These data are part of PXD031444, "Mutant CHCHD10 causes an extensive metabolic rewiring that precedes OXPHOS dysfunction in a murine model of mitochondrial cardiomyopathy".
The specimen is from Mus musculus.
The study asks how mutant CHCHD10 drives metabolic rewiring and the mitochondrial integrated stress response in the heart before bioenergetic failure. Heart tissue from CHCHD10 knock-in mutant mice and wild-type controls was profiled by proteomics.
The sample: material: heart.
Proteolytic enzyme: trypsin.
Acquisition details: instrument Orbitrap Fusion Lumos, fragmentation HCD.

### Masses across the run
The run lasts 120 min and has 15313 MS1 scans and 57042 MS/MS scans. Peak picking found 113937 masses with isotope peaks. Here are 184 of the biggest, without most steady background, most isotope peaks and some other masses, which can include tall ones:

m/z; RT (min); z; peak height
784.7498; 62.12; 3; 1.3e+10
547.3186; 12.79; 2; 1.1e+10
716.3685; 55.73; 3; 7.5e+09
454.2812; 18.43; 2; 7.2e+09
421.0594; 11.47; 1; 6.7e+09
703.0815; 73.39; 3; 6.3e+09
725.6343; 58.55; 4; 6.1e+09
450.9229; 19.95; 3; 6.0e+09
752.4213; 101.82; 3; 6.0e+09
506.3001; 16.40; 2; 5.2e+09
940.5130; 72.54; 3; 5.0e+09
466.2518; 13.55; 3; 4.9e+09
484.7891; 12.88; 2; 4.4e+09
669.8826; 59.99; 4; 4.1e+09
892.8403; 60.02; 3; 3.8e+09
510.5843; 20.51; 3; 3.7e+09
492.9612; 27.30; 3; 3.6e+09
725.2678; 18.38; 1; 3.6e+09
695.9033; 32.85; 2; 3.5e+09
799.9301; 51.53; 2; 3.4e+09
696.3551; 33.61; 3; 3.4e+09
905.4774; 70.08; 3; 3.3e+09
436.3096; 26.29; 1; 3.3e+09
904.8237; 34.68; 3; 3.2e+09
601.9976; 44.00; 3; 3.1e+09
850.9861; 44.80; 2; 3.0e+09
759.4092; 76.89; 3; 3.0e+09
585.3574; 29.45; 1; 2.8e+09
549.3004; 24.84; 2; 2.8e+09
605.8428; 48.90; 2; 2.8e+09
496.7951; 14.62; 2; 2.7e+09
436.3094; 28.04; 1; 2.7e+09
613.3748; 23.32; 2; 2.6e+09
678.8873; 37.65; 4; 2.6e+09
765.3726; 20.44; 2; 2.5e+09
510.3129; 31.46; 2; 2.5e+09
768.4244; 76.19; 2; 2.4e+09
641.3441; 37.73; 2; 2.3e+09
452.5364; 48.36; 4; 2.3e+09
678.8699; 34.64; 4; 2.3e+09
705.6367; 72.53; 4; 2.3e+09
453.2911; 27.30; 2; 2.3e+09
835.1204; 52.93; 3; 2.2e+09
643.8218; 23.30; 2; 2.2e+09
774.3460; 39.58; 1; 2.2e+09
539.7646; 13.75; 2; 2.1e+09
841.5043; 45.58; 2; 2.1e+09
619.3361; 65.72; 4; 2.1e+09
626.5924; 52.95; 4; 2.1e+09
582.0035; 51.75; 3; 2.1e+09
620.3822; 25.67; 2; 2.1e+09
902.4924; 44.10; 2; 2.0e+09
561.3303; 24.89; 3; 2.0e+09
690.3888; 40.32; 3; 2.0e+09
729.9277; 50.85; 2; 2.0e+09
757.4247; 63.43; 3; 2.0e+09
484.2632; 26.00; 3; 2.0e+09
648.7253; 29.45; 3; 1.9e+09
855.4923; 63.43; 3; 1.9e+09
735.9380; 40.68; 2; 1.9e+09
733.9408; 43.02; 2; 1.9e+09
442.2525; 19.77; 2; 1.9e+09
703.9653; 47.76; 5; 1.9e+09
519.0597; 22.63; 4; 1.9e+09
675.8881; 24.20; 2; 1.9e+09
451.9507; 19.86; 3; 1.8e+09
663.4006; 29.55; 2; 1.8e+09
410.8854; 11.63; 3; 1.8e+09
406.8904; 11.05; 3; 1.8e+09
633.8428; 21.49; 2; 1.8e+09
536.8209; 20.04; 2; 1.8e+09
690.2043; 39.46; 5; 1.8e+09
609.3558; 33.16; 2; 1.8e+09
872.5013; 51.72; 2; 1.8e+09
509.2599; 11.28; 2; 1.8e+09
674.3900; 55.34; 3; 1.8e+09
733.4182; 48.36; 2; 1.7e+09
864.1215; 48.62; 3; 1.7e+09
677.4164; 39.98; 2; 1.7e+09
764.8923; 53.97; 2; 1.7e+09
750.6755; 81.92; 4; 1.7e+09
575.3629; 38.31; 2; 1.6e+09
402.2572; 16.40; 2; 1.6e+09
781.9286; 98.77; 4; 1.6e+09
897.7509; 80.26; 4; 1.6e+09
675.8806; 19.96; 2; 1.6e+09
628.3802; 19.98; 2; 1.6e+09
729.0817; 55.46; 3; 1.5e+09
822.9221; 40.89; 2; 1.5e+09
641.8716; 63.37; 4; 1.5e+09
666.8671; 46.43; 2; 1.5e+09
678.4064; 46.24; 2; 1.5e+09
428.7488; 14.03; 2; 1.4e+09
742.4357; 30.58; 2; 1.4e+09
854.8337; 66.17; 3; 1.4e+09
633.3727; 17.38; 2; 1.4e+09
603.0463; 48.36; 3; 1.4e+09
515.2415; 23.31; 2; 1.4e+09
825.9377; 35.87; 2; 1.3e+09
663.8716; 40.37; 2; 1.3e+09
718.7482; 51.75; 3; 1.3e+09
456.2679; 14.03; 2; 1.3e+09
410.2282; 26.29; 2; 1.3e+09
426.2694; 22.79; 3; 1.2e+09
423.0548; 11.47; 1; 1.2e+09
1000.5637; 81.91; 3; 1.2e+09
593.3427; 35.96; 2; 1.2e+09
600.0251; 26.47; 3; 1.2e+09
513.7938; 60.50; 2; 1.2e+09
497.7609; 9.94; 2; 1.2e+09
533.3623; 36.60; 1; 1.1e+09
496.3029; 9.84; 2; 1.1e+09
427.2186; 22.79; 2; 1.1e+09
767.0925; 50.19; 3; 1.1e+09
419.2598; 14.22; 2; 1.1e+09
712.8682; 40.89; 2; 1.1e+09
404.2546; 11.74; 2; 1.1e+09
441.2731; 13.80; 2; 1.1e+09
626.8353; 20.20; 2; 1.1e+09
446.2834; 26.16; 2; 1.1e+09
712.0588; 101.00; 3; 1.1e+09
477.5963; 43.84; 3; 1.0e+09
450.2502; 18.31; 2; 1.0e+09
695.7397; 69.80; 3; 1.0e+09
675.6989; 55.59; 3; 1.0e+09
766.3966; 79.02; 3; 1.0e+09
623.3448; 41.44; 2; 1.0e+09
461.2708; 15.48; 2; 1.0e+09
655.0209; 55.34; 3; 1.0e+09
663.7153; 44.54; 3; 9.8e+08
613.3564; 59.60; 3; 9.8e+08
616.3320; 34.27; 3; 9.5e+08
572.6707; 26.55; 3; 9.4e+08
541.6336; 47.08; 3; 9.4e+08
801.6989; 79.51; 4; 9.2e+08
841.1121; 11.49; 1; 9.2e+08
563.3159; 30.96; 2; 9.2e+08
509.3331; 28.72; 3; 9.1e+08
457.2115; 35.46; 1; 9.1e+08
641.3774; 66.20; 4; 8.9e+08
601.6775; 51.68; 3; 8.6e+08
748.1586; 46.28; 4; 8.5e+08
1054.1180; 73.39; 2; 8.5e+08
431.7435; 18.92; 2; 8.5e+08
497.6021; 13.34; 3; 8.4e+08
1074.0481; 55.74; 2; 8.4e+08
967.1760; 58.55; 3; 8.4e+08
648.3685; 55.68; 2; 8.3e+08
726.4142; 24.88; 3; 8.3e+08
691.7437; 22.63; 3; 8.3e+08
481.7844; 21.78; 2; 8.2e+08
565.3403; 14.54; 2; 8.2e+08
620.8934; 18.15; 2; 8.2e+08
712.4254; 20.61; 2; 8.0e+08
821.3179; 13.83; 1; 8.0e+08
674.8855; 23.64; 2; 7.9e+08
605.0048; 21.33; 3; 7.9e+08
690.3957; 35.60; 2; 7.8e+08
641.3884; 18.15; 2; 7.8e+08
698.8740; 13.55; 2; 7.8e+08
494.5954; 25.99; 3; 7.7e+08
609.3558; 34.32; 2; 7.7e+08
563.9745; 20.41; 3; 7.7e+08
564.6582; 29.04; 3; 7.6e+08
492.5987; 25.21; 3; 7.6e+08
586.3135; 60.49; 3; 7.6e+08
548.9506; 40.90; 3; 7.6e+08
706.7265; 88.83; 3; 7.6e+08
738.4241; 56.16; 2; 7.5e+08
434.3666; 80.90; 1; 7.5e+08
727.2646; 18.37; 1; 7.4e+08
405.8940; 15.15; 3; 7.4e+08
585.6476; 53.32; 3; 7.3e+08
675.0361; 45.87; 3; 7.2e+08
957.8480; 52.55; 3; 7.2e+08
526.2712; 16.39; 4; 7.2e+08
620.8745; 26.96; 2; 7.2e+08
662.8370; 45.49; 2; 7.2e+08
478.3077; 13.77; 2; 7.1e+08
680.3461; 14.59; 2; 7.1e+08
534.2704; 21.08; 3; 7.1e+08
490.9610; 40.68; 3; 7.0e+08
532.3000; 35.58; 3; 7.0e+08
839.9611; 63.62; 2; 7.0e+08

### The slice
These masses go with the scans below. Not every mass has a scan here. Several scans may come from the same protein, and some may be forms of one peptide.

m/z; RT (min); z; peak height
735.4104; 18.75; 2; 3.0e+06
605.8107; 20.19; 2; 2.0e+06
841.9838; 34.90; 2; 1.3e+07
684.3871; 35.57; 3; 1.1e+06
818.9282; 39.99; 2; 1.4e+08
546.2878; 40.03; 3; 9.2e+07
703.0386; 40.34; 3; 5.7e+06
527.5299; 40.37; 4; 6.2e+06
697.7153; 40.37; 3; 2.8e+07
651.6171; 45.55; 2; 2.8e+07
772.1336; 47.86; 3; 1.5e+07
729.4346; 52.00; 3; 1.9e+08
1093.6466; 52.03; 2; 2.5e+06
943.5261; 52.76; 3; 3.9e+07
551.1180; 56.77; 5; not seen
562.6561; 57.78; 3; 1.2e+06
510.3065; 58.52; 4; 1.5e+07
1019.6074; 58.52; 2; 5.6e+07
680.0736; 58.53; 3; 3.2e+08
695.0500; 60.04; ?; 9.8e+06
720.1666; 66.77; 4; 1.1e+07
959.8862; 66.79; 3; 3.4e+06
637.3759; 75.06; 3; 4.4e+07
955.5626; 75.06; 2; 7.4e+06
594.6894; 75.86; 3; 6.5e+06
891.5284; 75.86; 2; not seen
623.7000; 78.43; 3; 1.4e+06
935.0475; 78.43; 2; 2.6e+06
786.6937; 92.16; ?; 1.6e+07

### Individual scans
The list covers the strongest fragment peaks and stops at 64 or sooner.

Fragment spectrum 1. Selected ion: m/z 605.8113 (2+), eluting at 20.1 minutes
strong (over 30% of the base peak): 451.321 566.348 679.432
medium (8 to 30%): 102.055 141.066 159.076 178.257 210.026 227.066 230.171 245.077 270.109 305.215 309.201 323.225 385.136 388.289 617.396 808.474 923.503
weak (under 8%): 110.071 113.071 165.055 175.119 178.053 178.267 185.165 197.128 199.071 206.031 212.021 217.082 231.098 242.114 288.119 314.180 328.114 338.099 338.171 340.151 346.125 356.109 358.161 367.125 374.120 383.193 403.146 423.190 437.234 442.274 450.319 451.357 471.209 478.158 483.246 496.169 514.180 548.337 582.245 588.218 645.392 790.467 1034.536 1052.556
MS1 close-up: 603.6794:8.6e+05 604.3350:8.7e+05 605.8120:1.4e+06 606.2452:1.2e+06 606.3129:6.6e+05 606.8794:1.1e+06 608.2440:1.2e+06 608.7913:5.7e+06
Call: GTEDELDK(tmtpro), very high
Source protein: Tropomyosin alpha-1 chain (Tpm1, P58771) (or a close relative)
Assigned peaks: 451.321 = y1; 566.348 = y2; 679.432 = y3; 808.474 = y4; 923.503 = y5; 159.076 = b2; 288.119 = b3; 403.146 = b4; 548.337 = y2-H2O; 790.467 = y4-H2O; 1034.536 = y6-H2O; 141.066 = b2-H2O; 270.109 = b3-H2O; 385.136 = b4-H2O; 514.180 = b5-H2O; 217.082 = internal ED-CO; 227.066 = internal ED-H2O; 231.098 = internal TE; 245.077 = internal ED; 328.114 = internal TED-H2O; 340.151 = internal DEL-H2O; 346.125 = internal TED; 356.109 = internal EDE-H2O; 358.161 = internal DEL; 374.120 = internal EDE; 102.055 = Imm-E; 305.215 = whole tag

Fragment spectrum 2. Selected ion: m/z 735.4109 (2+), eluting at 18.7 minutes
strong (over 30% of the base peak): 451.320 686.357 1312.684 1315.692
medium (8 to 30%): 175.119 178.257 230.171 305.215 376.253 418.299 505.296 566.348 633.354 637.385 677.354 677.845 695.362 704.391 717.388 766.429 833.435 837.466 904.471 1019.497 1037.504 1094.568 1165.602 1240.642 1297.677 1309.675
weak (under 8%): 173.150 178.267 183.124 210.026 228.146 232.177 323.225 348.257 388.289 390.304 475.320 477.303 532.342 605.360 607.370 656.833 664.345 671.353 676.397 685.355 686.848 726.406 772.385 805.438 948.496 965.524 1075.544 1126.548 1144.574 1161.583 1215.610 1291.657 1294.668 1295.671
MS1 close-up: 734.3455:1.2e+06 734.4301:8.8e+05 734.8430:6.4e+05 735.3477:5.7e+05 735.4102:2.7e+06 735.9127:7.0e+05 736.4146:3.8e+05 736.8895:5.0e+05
Call: (tmtpro)-AEQAEADK(tmtpro), very high
Source protein: Tropomyosin alpha-1 chain (Tpm1, P58771) (or a close relative)
Assigned peaks: 451.320 = y1; 566.348 = y2; 637.385 = y3; 766.429 = y4; 837.466 = y5; 965.524 = y6; 1094.568 = y7; 376.253 = b1; 505.296 = b2; 633.354 = b3; 704.391 = b4; 833.435 = b5; 904.471 = b6; 1019.497 = b7; 948.496 = y6-NH3; 348.257 = a1; 477.303 = a2; 605.360 = a3; 676.397 = a4; 805.438 = a5; 726.406 = prec-H2O^2; 305.215 = whole tag

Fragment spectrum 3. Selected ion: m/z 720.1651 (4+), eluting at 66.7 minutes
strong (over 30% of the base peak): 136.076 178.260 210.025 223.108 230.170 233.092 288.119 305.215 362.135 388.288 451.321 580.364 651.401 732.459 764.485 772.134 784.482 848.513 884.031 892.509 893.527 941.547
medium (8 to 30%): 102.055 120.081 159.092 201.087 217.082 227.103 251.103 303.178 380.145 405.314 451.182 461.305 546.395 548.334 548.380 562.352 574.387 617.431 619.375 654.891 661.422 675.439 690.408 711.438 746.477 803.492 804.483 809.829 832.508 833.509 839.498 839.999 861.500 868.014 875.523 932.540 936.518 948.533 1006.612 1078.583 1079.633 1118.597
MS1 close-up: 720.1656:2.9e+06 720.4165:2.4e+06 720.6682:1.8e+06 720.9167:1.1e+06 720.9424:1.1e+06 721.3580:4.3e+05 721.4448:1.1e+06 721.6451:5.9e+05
Call: YSEALK(tmtpro)DAQEK(tmtpro)LELAEK(tmtpro), very high
Source protein: Tropomyosin alpha-1 chain (Tpm1, P58771) (or a close relative)
Assigned peaks: 451.321 = y1; 580.364 = y2; 651.401 = y3; 764.485 = y4; 893.527 = y5; 1006.612 = y6; 784.482 = y8^2; 848.513 = y9^2; 884.031 = y10^2; 941.547 = y11^2; 772.134 = y12^3; 809.829 = y13^3; 833.509 = y14^3; 251.103 = b2; 380.145 = b3; 451.182 = b4; 936.518 = b11^2; 562.352 = y2-H2O; 746.477 = y4-H2O; 875.523 = y5-H2O; 839.999 = y9-NH3^2; 932.540 = y11-H2O^2; 233.092 = b2-H2O; 362.135 = b3-H2O; 223.108 = a2; 201.087 = internal EA; 217.082 = internal SE; 288.119 = internal SEA; 546.395 = internal LK(tmtpro); 548.334 = internal K(tmtpro)D; 617.431 = internal ALK(tmtpro); 619.375 = internal K(tmtpro)DA; 661.422 = internal LK(tmtpro)D; 675.439 = internal EK(tmtpro)L; 690.408 = internal QEK(tmtpro); 732.459 = internal ALK(tmtpro)D; 803.492 = internal QEK(tmtpro)L; 804.483 = internal EK(tmtpro)LE; 102.055 = Imm-E; 136.076 = Imm-Y; 305.215 = whole tag

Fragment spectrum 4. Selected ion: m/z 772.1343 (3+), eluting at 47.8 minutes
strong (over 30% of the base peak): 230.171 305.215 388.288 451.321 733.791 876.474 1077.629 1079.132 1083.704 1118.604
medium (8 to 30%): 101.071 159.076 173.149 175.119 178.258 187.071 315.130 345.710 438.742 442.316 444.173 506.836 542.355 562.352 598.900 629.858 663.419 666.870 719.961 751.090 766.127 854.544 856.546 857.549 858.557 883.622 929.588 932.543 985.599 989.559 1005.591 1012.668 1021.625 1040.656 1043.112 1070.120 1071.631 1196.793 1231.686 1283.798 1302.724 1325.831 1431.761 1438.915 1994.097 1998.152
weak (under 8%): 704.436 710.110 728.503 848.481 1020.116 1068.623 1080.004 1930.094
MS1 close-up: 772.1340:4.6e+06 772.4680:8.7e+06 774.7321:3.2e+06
Call: DAQEK(tmtpro)LELAEK(tmtpro)K(tmtpro), very high
Source protein: Tropomyosin alpha-1 chain (Tpm1, P58771) (or a close relative)
Assigned peaks: 451.321 = y1; 883.622 = y2; 442.316 = y2^2; 1012.668 = y3; 506.836 = y3^2; 1083.704 = y4; 542.355 = y4^2; 1196.793 = y5; 598.900 = y5^2; 1325.831 = y6; 663.419 = y6^2; 1438.915 = y7; 719.961 = y7^2; 710.110 = y10^3; 733.791 = y11^3; 187.071 = b2; 315.130 = b3; 444.173 = b4; 876.474 = b5; 438.742 = b5^2; 989.559 = b6; 1118.604 = b7; 1231.686 = b8; 1302.724 = b9; 1431.761 = b10; 932.543 = b11^2; 159.076 = a2; 848.481 = a5; 766.127 = prec-H2O^3; 562.352 = internal EK(tmtpro); 101.071 = Imm-Q; 305.215 = whole tag

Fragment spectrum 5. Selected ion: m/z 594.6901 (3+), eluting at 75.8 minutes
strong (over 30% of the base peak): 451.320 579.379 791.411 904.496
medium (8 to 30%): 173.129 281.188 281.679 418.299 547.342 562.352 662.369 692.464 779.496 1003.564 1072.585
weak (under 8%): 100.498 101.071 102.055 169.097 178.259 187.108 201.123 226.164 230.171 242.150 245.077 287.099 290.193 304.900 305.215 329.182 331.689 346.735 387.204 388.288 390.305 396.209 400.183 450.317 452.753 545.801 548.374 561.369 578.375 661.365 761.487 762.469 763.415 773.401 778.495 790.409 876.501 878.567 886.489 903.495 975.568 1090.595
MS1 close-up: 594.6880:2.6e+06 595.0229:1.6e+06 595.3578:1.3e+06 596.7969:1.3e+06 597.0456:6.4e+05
Call: (tmtpro)-LEDELVSLQK(tmtpro), very high
Source protein: Tropomyosin alpha-1 chain (Tpm1, P58771)
Assigned peaks: 451.320 = y1; 226.164 = y1^2; 579.379 = y2; 290.193 = y2^2; 692.464 = y3; 346.735 = y3^2; 779.496 = y4; 878.567 = y5; 418.299 = b1; 547.342 = b2; 662.369 = b3; 791.411 = b4; 904.496 = b5; 1003.564 = b6; 1090.595 = b7; 561.369 = y2-H2O; 562.352 = y2-NH3; 281.679 = y2-NH3^2; 761.487 = y4-H2O; 762.469 = y4-NH3; 773.401 = b4-H2O; 886.489 = b5-H2O; 1072.585 = b7-H2O; 390.305 = a1; 763.415 = a4; 876.501 = a5; 975.568 = a6; 169.097 = internal VS-H2O; 173.129 = internal SL-CO; 187.108 = internal VS; 201.123 = internal SL; 242.150 = internal LQ; 245.077 = internal ED; 329.182 = internal SLQ; 101.071 = Imm-Q; 102.055 = Imm-E; 305.215 = whole tag

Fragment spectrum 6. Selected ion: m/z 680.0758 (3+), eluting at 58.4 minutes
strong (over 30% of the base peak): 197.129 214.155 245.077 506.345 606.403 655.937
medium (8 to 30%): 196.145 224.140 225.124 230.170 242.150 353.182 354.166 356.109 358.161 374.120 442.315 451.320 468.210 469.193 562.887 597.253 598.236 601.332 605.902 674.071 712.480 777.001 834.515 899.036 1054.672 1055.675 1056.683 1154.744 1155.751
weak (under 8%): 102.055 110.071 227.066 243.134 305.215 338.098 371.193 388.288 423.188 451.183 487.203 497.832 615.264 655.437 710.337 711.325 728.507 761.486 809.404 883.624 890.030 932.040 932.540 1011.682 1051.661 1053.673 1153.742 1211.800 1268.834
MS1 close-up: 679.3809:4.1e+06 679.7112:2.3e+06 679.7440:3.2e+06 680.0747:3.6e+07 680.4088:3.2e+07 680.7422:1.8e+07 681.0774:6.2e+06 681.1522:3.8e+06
Call: QLEDELVSLQK(tmtpro)K(tmtpro), very high
Source protein: Tropomyosin alpha-1 chain (Tpm1, P58771)
Assigned peaks: 451.320 = y1; 883.624 = y2; 442.315 = y2^2; 1011.682 = y3; 506.345 = y3^2; 562.887 = y4^2; 1211.800 = y5; 606.403 = y5^2; 655.937 = y6^2; 712.480 = y7^2; 777.001 = y8^2; 834.515 = y9^2; 899.036 = y10^2; 242.150 = b2; 371.193 = b3; 615.264 = b5; 497.832 = y3-NH3^2; 890.030 = y10-H2O^2; 224.140 = b2-H2O; 225.124 = b2-NH3; 353.182 = b3-H2O; 354.166 = b3-NH3; 468.210 = b4-H2O; 469.193 = b4-NH3; 597.253 = b5-H2O; 598.236 = b5-NH3; 710.337 = b6-H2O; 711.325 = b6-NH3; 809.404 = b7-H2O; 214.155 = a2; 674.071 = prec-H2O^3; 227.066 = internal ED-H2O; 243.134 = internal LE; 245.077 = internal ED; 356.109 = internal EDE-H2O; 358.161 = internal LED; 374.120 = internal EDE; 487.203 = internal LEDE; 761.486 = internal SLQK(tmtpro); 102.055 = Imm-E; 305.215 = whole tag

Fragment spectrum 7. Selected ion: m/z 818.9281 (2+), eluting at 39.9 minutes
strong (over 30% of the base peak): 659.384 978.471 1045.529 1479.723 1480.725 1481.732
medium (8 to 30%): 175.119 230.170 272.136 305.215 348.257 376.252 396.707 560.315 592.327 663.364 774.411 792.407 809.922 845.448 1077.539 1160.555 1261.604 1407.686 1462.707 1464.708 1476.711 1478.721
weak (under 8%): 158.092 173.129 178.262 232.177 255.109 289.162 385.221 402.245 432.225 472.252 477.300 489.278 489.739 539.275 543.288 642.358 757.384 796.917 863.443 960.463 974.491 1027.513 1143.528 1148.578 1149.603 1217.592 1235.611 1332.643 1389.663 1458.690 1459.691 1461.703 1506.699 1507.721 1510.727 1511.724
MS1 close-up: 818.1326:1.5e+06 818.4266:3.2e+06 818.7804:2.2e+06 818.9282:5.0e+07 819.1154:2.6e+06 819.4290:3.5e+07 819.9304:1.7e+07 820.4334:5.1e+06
Call: (tmtpro)-ATDAEADVASLNR, very high
Source protein: Tropomyosin alpha-1 chain (Tpm1, P58771) (or a close relative)
Assigned peaks: 175.119 = y1; 289.162 = y2; 402.245 = y3; 489.278 = y4; 560.315 = y5; 659.384 = y6; 774.411 = y7; 845.448 = y8; 974.491 = y9; 1045.529 = y10; 1160.555 = y11; 1261.604 = y12; 376.252 = b1; 477.300 = b2; 592.327 = b3; 663.364 = b4; 792.407 = b5; 863.443 = b6; 978.471 = b7; 1077.539 = b8; 1148.578 = b9; 1235.611 = b10; 158.092 = y1-NH3; 272.136 = y2-NH3; 385.221 = y3-NH3; 472.252 = y4-NH3; 543.288 = y5-NH3; 642.358 = y6-NH3; 757.384 = y7-NH3; 1027.513 = y10-H2O; 1143.528 = y11-NH3; 960.463 = b7-H2O; 1217.592 = b10-H2O; 348.257 = a1; 809.922 = prec-H2O^2; 305.215 = whole tag

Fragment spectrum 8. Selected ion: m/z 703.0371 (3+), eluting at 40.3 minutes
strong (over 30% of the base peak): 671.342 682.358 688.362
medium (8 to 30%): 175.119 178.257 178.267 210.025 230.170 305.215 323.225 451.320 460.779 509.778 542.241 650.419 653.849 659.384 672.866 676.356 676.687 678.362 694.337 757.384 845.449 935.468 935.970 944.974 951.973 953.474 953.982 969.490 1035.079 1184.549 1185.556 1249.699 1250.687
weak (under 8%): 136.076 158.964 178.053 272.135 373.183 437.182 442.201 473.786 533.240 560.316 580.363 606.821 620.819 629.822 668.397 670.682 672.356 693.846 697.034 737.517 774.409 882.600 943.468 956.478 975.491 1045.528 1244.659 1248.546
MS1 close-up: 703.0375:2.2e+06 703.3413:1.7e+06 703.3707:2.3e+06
Call: (tmtpro)-K(tmtpro)ATDAEADVASLNR and a calcium ion in place of two protons (+37.947 Da), position not fixed by the fragments, low
Source protein: Tropomyosin alpha-1 chain (Tpm1, P58771) (or a close relative), if the peptide is right
Assigned peaks: 175.119 = y1; 560.316 = y5; 659.384 = y6; 774.409 = y7; 845.449 = y8; 542.241 = y10^2; 737.517 = b1; 272.135 = y2-NH3; 757.384 = y7-NH3; 533.240 = y10-H2O^2; 697.034 = prec-H2O^3; 305.215 = whole tag

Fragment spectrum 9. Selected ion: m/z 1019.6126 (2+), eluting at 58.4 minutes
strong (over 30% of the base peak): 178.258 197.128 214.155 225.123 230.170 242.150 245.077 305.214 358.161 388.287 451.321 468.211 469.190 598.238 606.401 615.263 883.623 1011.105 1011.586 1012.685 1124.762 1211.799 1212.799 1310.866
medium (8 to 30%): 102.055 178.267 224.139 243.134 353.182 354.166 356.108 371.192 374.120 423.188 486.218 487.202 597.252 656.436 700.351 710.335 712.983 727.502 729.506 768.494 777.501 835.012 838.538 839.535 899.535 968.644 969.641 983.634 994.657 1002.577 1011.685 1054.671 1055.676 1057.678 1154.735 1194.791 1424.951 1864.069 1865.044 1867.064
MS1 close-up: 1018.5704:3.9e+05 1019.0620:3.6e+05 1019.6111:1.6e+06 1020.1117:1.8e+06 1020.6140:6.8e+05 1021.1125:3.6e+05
The same neutral mass as scan 6, at another charge and at about the same time. The peaks in common include that scan's b2, b3, b5, y1, y2, y3 and y5.
Call: QLEDELVSLQK(tmtpro)K(tmtpro), very high
Source protein: Tropomyosin alpha-1 chain (Tpm1, P58771)
Assigned peaks: 451.321 = y1; 883.623 = y2; 1011.685 = y3; 1124.762 = y4; 1211.799 = y5; 1310.866 = y6; 242.150 = b2; 371.192 = b3; 486.218 = b4; 615.263 = b5; 994.657 = y3-NH3; 768.494 = y8-NH3^2; 224.139 = b2-H2O; 225.123 = b2-NH3; 353.182 = b3-H2O; 354.166 = b3-NH3; 468.211 = b4-H2O; 469.190 = b4-NH3; 597.252 = b5-H2O; 598.238 = b5-NH3; 710.335 = b6-H2O; 214.155 = a2; 243.134 = internal LE; 245.077 = internal ED; 356.108 = internal EDE-H2O; 358.161 = internal LED; 374.120 = internal EDE; 487.202 = internal LEDE; 102.055 = Imm-E; 305.214 = whole tag; 1012.685 = y3+i; 1212.799 = y5+i

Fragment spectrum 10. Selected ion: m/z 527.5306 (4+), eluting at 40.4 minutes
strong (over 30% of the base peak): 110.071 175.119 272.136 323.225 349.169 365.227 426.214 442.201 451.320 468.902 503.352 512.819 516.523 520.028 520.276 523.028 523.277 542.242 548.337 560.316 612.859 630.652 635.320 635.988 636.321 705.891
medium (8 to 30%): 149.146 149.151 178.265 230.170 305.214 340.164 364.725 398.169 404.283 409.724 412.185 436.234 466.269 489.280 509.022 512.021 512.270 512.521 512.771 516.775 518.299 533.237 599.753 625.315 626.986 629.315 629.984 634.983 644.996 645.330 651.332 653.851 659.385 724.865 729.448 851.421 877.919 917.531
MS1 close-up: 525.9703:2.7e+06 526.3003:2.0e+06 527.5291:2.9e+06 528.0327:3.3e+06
Relative to scan 7, the neutral mass is about 470.25 Da heavier. Recurring here: that scan's y1, y4, y5 and y6.
Call: (tmtpro)-K(tmtpro)ATDAEADVASLNR with a calcium ion in place of two protons (+37.947 Da) (unlocalised), high
Source protein: Tropomyosin alpha-1 chain (Tpm1, P58771) (or a close relative)
Assigned peaks: 175.119 = y1; 489.280 = y4; 560.316 = y5; 659.385 = y6; 442.201 = y8^2; 542.242 = y10^2; 599.753 = y11^2; 512.819 = b4^2; 548.337 = b5^2; 612.859 = b6^2; 724.865 = b8^2; 272.136 = y2-NH3; 398.169 = y7-NH3^2; 533.237 = y10-H2O^2; 523.028 = prec-H2O^4; 523.277 = prec-NH3^4; 305.214 = whole tag

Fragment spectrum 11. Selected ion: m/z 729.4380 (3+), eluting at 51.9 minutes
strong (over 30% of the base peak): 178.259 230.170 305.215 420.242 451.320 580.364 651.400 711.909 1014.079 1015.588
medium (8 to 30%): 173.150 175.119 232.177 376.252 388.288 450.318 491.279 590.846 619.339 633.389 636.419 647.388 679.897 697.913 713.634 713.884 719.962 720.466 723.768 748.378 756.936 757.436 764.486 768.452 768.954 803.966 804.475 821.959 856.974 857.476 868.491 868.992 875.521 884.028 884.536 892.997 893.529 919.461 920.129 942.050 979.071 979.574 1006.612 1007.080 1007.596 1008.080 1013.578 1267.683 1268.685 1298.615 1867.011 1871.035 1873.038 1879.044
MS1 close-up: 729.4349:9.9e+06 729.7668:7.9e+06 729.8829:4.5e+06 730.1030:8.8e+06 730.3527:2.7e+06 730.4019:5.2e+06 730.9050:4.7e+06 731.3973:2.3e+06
Relative to scan 4, the neutral mass is about 128.09 Da lighter. The peaks in common include that scan's y1. Moved by the same mass, divided by the ion's charge: that scan's b5 to 748.378 (b4 here), b11^2 to 868.491 (b10^2 here).
Call: (tmtpro)-DAQEK(tmtpro)LELAEK(tmtpro), very high
Source protein: Tropomyosin alpha-1 chain (Tpm1, P58771) (or a close relative)
Assigned peaks: 451.320 = y1; 580.364 = y2; 651.400 = y3; 764.486 = y4; 893.529 = y5; 1006.612 = y6; 719.962 = y7^2; 884.028 = y10^2; 420.242 = b1; 491.279 = b2; 619.339 = b3; 748.378 = b4; 590.846 = b5^2; 647.388 = b6^2; 711.909 = b7^2; 768.452 = b8^2; 803.966 = b9^2; 868.491 = b10^2; 633.389 = y3-H2O; 875.521 = y5-H2O; 804.475 = internal EK(tmtpro)LE; 305.215 = whole tag; 720.466 = y7^2+i; 768.954 = b8^2+i; 868.992 = b10^2+i

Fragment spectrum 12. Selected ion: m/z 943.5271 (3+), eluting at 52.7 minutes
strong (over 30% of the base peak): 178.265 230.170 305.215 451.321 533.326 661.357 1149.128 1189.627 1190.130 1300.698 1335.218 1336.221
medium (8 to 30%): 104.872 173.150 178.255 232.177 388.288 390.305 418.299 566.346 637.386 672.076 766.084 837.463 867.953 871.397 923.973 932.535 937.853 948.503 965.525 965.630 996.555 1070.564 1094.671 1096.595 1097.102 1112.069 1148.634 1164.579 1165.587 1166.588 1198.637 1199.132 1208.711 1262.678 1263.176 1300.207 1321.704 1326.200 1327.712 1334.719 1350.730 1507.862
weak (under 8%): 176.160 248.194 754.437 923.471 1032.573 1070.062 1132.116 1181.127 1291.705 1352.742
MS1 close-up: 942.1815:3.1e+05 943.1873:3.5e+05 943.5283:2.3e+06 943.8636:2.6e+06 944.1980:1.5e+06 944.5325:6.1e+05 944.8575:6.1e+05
Call: (tmtpro)-LDK(tmtpro)ENAIDRAEQAEADK(tmtpro), low; else (tmtpro)-LDK(tmtpro)ENALDRAEQAEADK(tmtpro), low
These differ only by I and L, which have the same mass.
Source protein: Tropomyosin alpha-1 chain (Tpm1, P58771) (or a close relative)
Assigned peaks for the first candidate: 451.321 = y1; 566.346 = y2; 637.386 = y3; 837.463 = y5; 965.525 = y6; 1321.704 = y9; 661.357 = y9^2; 867.953 = y13^2; 1148.634 = y15^2; 766.084 = y15^3; 418.299 = b1; 533.326 = b2; 965.630 = b3; 1094.671 = b4; 1208.711 = b5; 1507.862 = b8; 754.437 = b8^2; 932.535 = b11^2; 996.555 = b12^2; 1096.595 = b14^2; 1132.116 = b15^2; 1189.627 = b16^2; 948.503 = y6-NH3; 923.471 = y14-H2O^2; 390.305 = a1; 937.853 = prec-NH3^3; 305.215 = whole tag; 923.973 = y14-H2O^2+i; 1097.102 = b14^2+i; 1149.128 = y15^2+i; 1190.130 = b16^2+i

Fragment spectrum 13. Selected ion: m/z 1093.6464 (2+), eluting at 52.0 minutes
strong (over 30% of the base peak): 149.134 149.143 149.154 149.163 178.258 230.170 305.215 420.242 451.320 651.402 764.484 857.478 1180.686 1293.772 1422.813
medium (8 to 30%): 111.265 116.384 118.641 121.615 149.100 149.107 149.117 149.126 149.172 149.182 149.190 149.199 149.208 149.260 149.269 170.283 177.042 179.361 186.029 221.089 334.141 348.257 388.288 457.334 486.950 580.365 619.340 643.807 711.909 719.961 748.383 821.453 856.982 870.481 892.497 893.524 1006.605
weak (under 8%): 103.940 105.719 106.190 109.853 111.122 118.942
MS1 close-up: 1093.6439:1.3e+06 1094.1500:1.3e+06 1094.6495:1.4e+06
The same neutral mass as scan 11, in a different charge state and at about the same time. The peaks in common include scan 11's b7^2, y1, y2, y3, y4, y5, y6 and y7^2.
Call: (tmtpro)-DAQEK(tmtpro)LELAEK(tmtpro), very high
Source protein: Tropomyosin alpha-1 chain (Tpm1, P58771) (or a close relative)
Assigned peaks: 451.320 = y1; 580.365 = y2; 651.402 = y3; 764.484 = y4; 893.524 = y5; 1006.605 = y6; 719.961 = y7^2; 420.242 = b1; 619.340 = b3; 748.383 = b4; 1180.686 = b5; 1293.772 = b6; 1422.813 = b7; 711.909 = b7^2; 305.215 = whole tag

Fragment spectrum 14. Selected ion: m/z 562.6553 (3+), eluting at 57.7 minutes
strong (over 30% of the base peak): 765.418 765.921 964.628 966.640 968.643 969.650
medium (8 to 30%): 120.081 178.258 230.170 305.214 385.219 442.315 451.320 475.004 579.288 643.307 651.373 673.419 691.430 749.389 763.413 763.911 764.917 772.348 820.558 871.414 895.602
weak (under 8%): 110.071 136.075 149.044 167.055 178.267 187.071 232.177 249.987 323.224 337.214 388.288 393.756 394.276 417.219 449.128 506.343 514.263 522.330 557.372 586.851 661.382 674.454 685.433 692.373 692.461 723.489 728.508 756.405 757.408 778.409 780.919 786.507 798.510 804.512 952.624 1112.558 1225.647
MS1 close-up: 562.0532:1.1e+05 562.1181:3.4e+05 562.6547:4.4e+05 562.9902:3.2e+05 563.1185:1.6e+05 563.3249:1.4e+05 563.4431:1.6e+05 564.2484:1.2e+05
Call: (tmtpro)-RIQLVEEELD(-h2o)R, very low
Source protein: Tropomyosin alpha-1 chain (Tpm1, P58771) (or a close relative), if the peptide is right
Assigned peaks: 385.219 = y3; 514.263 = y4; 643.307 = y5; 772.348 = y6; 871.414 = y7; 1112.558 = y9; 1225.647 = y10; 522.330 = b6^2; 586.851 = b7^2; 651.373 = b8^2; 557.372 = b2-NH3; 685.433 = b3-NH3; 798.510 = b4-NH3; 305.214 = whole tag

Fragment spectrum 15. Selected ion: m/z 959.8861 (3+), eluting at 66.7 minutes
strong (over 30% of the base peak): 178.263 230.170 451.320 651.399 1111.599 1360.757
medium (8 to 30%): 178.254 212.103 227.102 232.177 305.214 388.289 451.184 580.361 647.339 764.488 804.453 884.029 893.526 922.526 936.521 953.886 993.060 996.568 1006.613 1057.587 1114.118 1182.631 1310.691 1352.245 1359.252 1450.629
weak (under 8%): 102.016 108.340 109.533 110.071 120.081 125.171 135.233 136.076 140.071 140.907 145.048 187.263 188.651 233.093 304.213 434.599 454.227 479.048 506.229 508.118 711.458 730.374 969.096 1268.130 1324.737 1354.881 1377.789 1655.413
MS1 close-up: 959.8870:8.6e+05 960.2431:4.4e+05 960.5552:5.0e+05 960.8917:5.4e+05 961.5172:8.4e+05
Same neutral mass as scan 3, at another charge and at about the same time. Shared peaks include scan 3's b11^2, y1, y2, y3, y4, y5, y6 and y10^2.
Call: YSEALK(tmtpro)DAQEK(tmtpro)LELAEK(tmtpro), very high
Source protein: Tropomyosin alpha-1 chain (Tpm1, P58771) (or a close relative)
Assigned peaks: 451.320 = y1; 580.361 = y2; 651.399 = y3; 764.488 = y4; 893.526 = y5; 1006.613 = y6; 884.029 = y10^2; 451.184 = b4; 996.568 = b6; 1111.599 = b7; 1182.631 = b8; 1310.691 = b9; 936.521 = b11^2; 993.060 = b12^2; 1057.587 = b13^2; 1114.118 = b14^2; 233.093 = b2-H2O; 647.339 = b9-NH3^2; 953.886 = prec-H2O^3; 136.076 = Imm-Y; 305.214 = whole tag

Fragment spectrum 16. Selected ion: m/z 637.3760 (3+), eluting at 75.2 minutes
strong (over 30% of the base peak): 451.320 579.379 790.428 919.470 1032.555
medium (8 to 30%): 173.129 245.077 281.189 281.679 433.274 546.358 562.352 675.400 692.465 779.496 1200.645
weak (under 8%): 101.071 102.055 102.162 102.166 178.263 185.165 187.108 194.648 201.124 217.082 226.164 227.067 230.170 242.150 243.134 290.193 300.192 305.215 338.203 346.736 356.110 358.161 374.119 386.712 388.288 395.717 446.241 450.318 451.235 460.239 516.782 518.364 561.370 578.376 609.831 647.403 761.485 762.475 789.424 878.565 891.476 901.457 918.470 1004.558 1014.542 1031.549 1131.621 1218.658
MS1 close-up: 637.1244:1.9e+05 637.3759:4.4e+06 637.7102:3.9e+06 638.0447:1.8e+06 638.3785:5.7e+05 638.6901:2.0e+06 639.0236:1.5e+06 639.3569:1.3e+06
Relative to scan 5, the neutral mass is about 128.06 Da heavier. Shared peaks include scan 5's y1, y1^2, y2, y2^2, y3, y3^2, y4 and y5. Shifted by that mass: that scan's b1 to 546.358 (b2 here), b2 to 675.400 (b3 here), b3 to 790.428 (b4 here), b4 to 919.470 (b5 here), b5 to 1032.555 (b6 here).
Call: (tmtpro)-QLEDELVSLQK(tmtpro), very high
Source protein: Tropomyosin alpha-1 chain (Tpm1, P58771)
Assigned peaks: 451.320 = y1; 226.164 = y1^2; 579.379 = y2; 290.193 = y2^2; 692.465 = y3; 346.736 = y3^2; 779.496 = y4; 878.565 = y5; 433.274 = b1; 546.358 = b2; 675.400 = b3; 790.428 = b4; 919.470 = b5; 1032.555 = b6; 1131.621 = b7; 1218.658 = b8; 561.370 = y2-H2O; 562.352 = y2-NH3; 281.679 = y2-NH3^2; 761.485 = y4-H2O; 762.475 = y4-NH3; 901.457 = b5-H2O; 1014.542 = b6-H2O; 1200.645 = b8-H2O; 518.364 = a2; 647.403 = a3; 891.476 = a5; 1004.558 = a6; 173.129 = internal SL-CO; 187.108 = internal VS; 201.124 = internal SL; 217.082 = internal ED-CO; 227.067 = internal ED-H2O; 242.150 = internal LQ; 243.134 = internal LE; 245.077 = internal ED; 300.192 = internal LVS; 356.110 = internal EDE-H2O; 358.161 = internal LED; 374.119 = internal EDE; 101.071 = Imm-Q; 102.055 = Imm-E; 305.215 = whole tag

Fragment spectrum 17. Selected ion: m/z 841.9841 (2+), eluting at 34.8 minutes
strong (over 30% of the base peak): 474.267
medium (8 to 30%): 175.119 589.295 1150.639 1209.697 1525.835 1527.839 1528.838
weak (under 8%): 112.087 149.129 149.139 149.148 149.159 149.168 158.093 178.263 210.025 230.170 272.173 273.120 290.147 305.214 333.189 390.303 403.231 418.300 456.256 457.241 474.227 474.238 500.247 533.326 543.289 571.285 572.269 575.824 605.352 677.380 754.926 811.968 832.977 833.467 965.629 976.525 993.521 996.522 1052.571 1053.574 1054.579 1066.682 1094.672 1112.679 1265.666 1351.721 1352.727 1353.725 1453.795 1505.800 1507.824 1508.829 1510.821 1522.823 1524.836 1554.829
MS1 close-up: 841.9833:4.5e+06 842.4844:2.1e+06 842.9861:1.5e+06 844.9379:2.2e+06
Call: (tmtpro)-LDK(tmtpro)EN(deam)AIDR, low; else (tmtpro)-LDK(tmtpro)EN(deam)ALDR, low
These differ only by I and L, which have the same mass.
Source protein: Tropomyosin alpha-1 chain (Tpm1, P58771) (or a close relative)
Assigned peaks for the first candidate: 175.119 = y1; 290.147 = y2; 403.231 = y3; 474.267 = y4; 589.295 = y5; 1150.639 = y7; 575.824 = y7^2; 1265.666 = y8; 418.300 = b1; 533.326 = b2; 965.629 = b3; 1094.672 = b4; 1209.697 = b5; 605.352 = b5^2; 754.926 = b8^2; 158.093 = y1-NH3; 273.120 = y2-NH3; 456.256 = y4-H2O; 457.241 = y4-NH3; 571.285 = y5-H2O; 572.269 = y5-NH3; 390.303 = a1; 1066.682 = a4; 832.977 = prec-H2O^2; 833.467 = prec-NH3^2; 677.380 = internal DK(tmtpro)E; 112.087 = Imm-R-NH3; 305.214 = whole tag

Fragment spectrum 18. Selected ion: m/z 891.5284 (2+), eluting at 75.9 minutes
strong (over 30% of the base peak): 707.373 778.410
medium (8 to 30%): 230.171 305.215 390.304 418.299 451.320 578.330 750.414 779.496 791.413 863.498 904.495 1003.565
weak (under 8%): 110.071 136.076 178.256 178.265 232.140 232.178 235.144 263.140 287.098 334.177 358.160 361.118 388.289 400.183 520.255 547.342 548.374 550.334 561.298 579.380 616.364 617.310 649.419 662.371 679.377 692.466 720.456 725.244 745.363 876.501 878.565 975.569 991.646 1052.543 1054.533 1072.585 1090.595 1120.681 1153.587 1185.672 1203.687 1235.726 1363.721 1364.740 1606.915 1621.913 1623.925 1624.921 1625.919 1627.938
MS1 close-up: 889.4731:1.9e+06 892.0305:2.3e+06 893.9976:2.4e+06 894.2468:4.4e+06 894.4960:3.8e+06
Same neutral mass as scan 5, in a different charge state and at about the same time. Recurring here: that scan's b5, b6, b7, y1, y2, y3, y4 and y5.
Call: (tmtpro)-LEDELVSLQK(tmtpro), very high
Source protein: Tropomyosin alpha-1 chain (Tpm1, P58771)
Assigned peaks: 451.320 = y1; 579.380 = y2; 692.466 = y3; 779.496 = y4; 878.565 = y5; 991.646 = y6; 1120.681 = y7; 1235.726 = y8; 418.299 = b1; 547.342 = b2; 662.371 = b3; 791.413 = b4; 904.495 = b5; 1003.565 = b6; 1090.595 = b7; 1203.687 = b8; 1072.585 = b7-H2O; 1185.672 = b8-H2O; 390.304 = a1; 876.501 = a5; 975.569 = a6; 358.160 = internal DEL; 305.215 = whole tag

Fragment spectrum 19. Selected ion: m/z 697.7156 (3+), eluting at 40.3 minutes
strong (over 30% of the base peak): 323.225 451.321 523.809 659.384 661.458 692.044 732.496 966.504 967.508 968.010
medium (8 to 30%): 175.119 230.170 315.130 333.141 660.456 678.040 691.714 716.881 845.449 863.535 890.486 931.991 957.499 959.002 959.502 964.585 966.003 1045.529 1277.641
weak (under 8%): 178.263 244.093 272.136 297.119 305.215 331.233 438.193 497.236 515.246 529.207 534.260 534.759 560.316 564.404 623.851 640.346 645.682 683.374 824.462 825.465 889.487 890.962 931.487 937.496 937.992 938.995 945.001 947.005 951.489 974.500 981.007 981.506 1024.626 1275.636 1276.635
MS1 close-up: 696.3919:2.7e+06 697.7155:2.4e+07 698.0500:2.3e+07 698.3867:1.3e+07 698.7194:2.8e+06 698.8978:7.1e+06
Call: (tmtpro)-K(tmtpro)ATDAEADVASLNR and a sodium ion in place of a proton (+21.982 Da), position not fixed by the fragments, low
Source protein: Tropomyosin alpha-1 chain (Tpm1, P58771) (or a close relative), if the peptide is right
Assigned peaks: 175.119 = y1; 560.316 = y5; 659.384 = y6; 845.449 = y8; 974.500 = y9; 1045.529 = y10; 523.809 = b4^2; 623.851 = b6^2; 716.881 = b8^2; 272.136 = y2-NH3; 691.714 = prec-H2O^3; 692.044 = prec-NH3^3; 305.215 = whole tag

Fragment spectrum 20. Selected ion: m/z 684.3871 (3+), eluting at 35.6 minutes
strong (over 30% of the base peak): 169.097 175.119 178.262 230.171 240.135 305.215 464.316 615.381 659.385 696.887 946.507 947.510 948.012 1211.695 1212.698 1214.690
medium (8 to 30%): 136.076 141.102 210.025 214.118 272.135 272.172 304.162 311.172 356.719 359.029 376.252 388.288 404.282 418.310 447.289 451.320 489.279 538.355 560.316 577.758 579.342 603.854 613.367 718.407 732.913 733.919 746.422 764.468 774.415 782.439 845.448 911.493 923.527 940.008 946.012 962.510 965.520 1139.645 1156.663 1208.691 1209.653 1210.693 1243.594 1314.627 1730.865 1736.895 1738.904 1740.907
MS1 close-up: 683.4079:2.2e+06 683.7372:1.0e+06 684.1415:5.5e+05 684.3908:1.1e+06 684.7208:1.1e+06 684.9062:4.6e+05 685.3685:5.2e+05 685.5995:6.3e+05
Call: (tmtpro)-K(tmtpro)ATD(-h2o)AEADVASLNR, low; else (tmtpro)-K(tmtpro)ATDAE(-h2o)ADVASLNR, very low; else (tmtpro)-K(tmtpro)AT(-h2o)DAEADVASLNR, very low
These differ only in where the modification sits.
Source protein: Tropomyosin alpha-1 chain (Tpm1, P58771) (or a close relative)
Assigned peaks for the first candidate: 175.119 = y1; 489.279 = y4; 560.316 = y5; 659.385 = y6; 774.415 = y7; 845.448 = y8; 1243.594 = y12; 1314.627 = y13; 603.854 = b6^2; 696.887 = b8^2; 746.422 = b9^2; 272.135 = y2-NH3; 305.215 = whole tag

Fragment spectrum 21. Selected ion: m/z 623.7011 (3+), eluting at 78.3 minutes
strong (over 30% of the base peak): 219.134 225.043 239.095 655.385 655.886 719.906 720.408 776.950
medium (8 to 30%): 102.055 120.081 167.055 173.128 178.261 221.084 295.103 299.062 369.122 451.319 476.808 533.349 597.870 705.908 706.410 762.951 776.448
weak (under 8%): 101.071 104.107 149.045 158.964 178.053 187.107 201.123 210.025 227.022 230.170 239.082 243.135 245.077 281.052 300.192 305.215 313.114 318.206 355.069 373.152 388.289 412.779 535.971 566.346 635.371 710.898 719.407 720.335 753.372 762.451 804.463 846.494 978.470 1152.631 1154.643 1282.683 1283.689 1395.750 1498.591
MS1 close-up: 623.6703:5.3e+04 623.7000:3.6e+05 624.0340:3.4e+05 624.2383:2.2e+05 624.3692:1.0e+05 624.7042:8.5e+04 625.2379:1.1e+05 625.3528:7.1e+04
Call: (tmtpro)-SK(tmtpro)QLEDELVSL, very high
Source protein: Tropomyosin alpha-1 chain (Tpm1, P58771)
Assigned peaks: 219.134 = y2; 318.206 = y3; 412.779 = b2^2; 476.808 = b3^2; 533.349 = b4^2; 597.870 = b5^2; 655.385 = b6^2; 719.906 = b7^2; 776.448 = b8^2; 201.123 = y2-H2O; 300.192 = y3-H2O; 710.898 = b7-H2O^2; 101.071 = Imm-Q; 102.055 = Imm-E; 305.215 = whole tag; 655.886 = b6^2+i; 720.408 = b7^2+i; 776.950 = b8^2+i

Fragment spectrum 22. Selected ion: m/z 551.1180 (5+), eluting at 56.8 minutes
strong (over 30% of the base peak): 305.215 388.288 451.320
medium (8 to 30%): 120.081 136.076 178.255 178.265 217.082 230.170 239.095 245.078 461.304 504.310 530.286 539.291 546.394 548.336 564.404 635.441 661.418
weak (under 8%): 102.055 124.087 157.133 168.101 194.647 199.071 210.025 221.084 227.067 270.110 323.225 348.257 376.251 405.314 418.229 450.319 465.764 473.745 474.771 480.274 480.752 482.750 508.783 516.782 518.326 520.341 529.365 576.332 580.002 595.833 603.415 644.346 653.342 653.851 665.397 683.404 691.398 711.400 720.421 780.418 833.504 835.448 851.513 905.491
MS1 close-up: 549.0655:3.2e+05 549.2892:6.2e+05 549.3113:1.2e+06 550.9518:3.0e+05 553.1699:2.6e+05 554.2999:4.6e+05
Call: LK(tmtpro)GTEDELDK(tmtpro)YSEALK(tmtpro), very high
Source protein: Tropomyosin alpha-1 chain (Tpm1, P58771) (or a close relative)
Assigned peaks: 451.320 = y1; 564.404 = y2; 635.441 = y3; 851.513 = y5; 546.394 = b2; 603.415 = b3; 833.504 = b5; 474.771 = b6^2; 539.291 = b7^2; 595.833 = b8^2; 653.342 = b9^2; 580.002 = b10^3; 529.365 = b2-NH3; 465.764 = b6-H2O^2; 530.286 = b7-H2O^2; 644.346 = b9-H2O^2; 661.418 = internal LDK(tmtpro); 665.397 = internal K(tmtpro)YS-H2O; 683.404 = internal K(tmtpro)YS; 711.400 = internal DK(tmtpro)Y; 720.421 = internal K(tmtpro)GTE; 102.055 = Imm-E; 136.076 = Imm-Y; 305.215 = whole tag

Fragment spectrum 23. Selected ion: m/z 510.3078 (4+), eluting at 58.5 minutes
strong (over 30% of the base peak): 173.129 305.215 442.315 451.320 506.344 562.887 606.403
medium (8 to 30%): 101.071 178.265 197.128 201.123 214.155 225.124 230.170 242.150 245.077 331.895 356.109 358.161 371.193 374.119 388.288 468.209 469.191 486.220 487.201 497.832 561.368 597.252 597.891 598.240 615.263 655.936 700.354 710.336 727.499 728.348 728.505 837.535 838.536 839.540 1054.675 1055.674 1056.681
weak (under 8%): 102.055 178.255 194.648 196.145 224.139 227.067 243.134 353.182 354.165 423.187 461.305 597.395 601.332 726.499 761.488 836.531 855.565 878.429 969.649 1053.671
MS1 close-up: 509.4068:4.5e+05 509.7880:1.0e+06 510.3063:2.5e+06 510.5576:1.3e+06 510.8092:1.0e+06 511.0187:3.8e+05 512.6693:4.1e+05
Same neutral mass as scan 6, in a different charge state and at about the same time. Recurring here: that scan's b3, b5, y1, y2^2, y3^2, y4^2, y5^2 and y6^2.
Call: QLEDELVSLQK(tmtpro)K(tmtpro), very high
Source protein: Tropomyosin alpha-1 chain (Tpm1, P58771)
Assigned peaks: 451.320 = y1; 442.315 = y2^2; 506.344 = y3^2; 562.887 = y4^2; 606.403 = y5^2; 655.936 = y6^2; 242.150 = b2; 371.193 = b3; 486.220 = b4; 615.263 = b5; 728.348 = b6; 497.832 = y3-NH3^2; 597.395 = y5-H2O^2; 597.891 = y5-NH3^2; 224.139 = b2-H2O; 225.124 = b2-NH3; 353.182 = b3-H2O; 354.165 = b3-NH3; 468.209 = b4-H2O; 469.191 = b4-NH3; 597.252 = b5-H2O; 598.240 = b5-NH3; 710.336 = b6-H2O; 101.071 = a1; 214.155 = a2; 700.354 = a6; 173.129 = internal SL-CO; 201.123 = internal SL; 227.067 = internal ED-H2O; 243.134 = internal LE; 245.077 = internal ED; 356.109 = internal EDE-H2O; 358.161 = internal LED; 374.119 = internal EDE; 487.201 = internal LEDE; 561.368 = internal QK(tmtpro); 761.488 = internal SLQK(tmtpro); 102.055 = Imm-E; 305.215 = whole tag

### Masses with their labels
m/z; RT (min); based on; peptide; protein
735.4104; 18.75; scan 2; (tmtpro)-AEQAEADK(tmtpro); Tpm1 (or a close relative)
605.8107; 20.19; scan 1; GTEDELDK(tmtpro); Tpm1 (or a close relative)
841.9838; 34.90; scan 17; (tmtpro)-LDK(tmtpro)EN(deam)AIDR (I or L uncertain); Tpm1 (or a close relative)
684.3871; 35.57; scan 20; (tmtpro)-K(tmtpro)ATD(-h2o)AEADVASLNR (site uncertain); Tpm1 (or a close relative)
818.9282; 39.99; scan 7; (tmtpro)-ATDAEADVASLNR; Tpm1 (or a close relative)
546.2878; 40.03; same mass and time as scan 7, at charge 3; (tmtpro)-ATDAEADVASLNR; Tpm1 (or a close relative)
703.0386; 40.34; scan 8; (tmtpro)-K(tmtpro)ATDAEADVASLNR with a calcium ion in place of two protons (+37.947 Da); the site is not settled (only a guess); Tpm1 (or a close relative), if the peptide is right
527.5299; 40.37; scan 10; (tmtpro)-K(tmtpro)ATDAEADVASLNR and a calcium ion in place of two protons (+37.947 Da), position not fixed by the fragments; Tpm1 (or a close relative)
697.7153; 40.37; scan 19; (tmtpro)-K(tmtpro)ATDAEADVASLNR + a sodium ion in place of a proton (+21.982 Da) (site open) (only a guess); Tpm1 (or a close relative), if the peptide is right
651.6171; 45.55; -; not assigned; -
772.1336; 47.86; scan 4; DAQEK(tmtpro)LELAEK(tmtpro)K(tmtpro); Tpm1 (or a close relative)
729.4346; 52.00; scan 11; (tmtpro)-DAQEK(tmtpro)LELAEK(tmtpro); Tpm1 (or a close relative)
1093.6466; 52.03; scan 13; (tmtpro)-DAQEK(tmtpro)LELAEK(tmtpro); Tpm1 (or a close relative)
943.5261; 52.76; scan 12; (tmtpro)-LDK(tmtpro)ENAIDRAEQAEADK(tmtpro) (I or L uncertain); Tpm1 (or a close relative)
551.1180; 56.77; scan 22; LK(tmtpro)GTEDELDK(tmtpro)YSEALK(tmtpro); Tpm1 (or a close relative)
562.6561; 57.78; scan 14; (tmtpro)-RIQLVEEELD(-h2o)R (only a guess); Tpm1 (or a close relative), if the peptide is right
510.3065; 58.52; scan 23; QLEDELVSLQK(tmtpro)K(tmtpro); Tpm1
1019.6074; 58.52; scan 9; QLEDELVSLQK(tmtpro)K(tmtpro); Tpm1
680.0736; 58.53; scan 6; QLEDELVSLQK(tmtpro)K(tmtpro); Tpm1
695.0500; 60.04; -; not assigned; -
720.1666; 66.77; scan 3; YSEALK(tmtpro)DAQEK(tmtpro)LELAEK(tmtpro); Tpm1 (or a close relative)
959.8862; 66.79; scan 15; YSEALK(tmtpro)DAQEK(tmtpro)LELAEK(tmtpro); Tpm1 (or a close relative)
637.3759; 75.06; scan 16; (tmtpro)-QLEDELVSLQK(tmtpro); Tpm1
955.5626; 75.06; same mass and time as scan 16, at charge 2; (tmtpro)-QLEDELVSLQK(tmtpro); Tpm1
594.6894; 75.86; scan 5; (tmtpro)-LEDELVSLQK(tmtpro); Tpm1
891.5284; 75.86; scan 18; (tmtpro)-LEDELVSLQK(tmtpro); Tpm1
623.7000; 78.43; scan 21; (tmtpro)-SK(tmtpro)QLEDELVSL; Tpm1
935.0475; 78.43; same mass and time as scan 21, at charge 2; (tmtpro)-SK(tmtpro)QLEDELVSL; Tpm1
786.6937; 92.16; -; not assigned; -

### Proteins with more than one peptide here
- Scans 1, 2, 3, 4, 5, 6, 7, 9, 10, 11, 12, 13, 15, 16, 17, 18, 20, 21, 22 and 23: 14 peptides of Tropomyosin alpha-1 chain (Tpm1, P58771). These scans cover residues 13-29 and 36-90 of its 284 residues. 10 of the peptides could also come from a close relative. Scans 8, 14 and 19 may belong here too.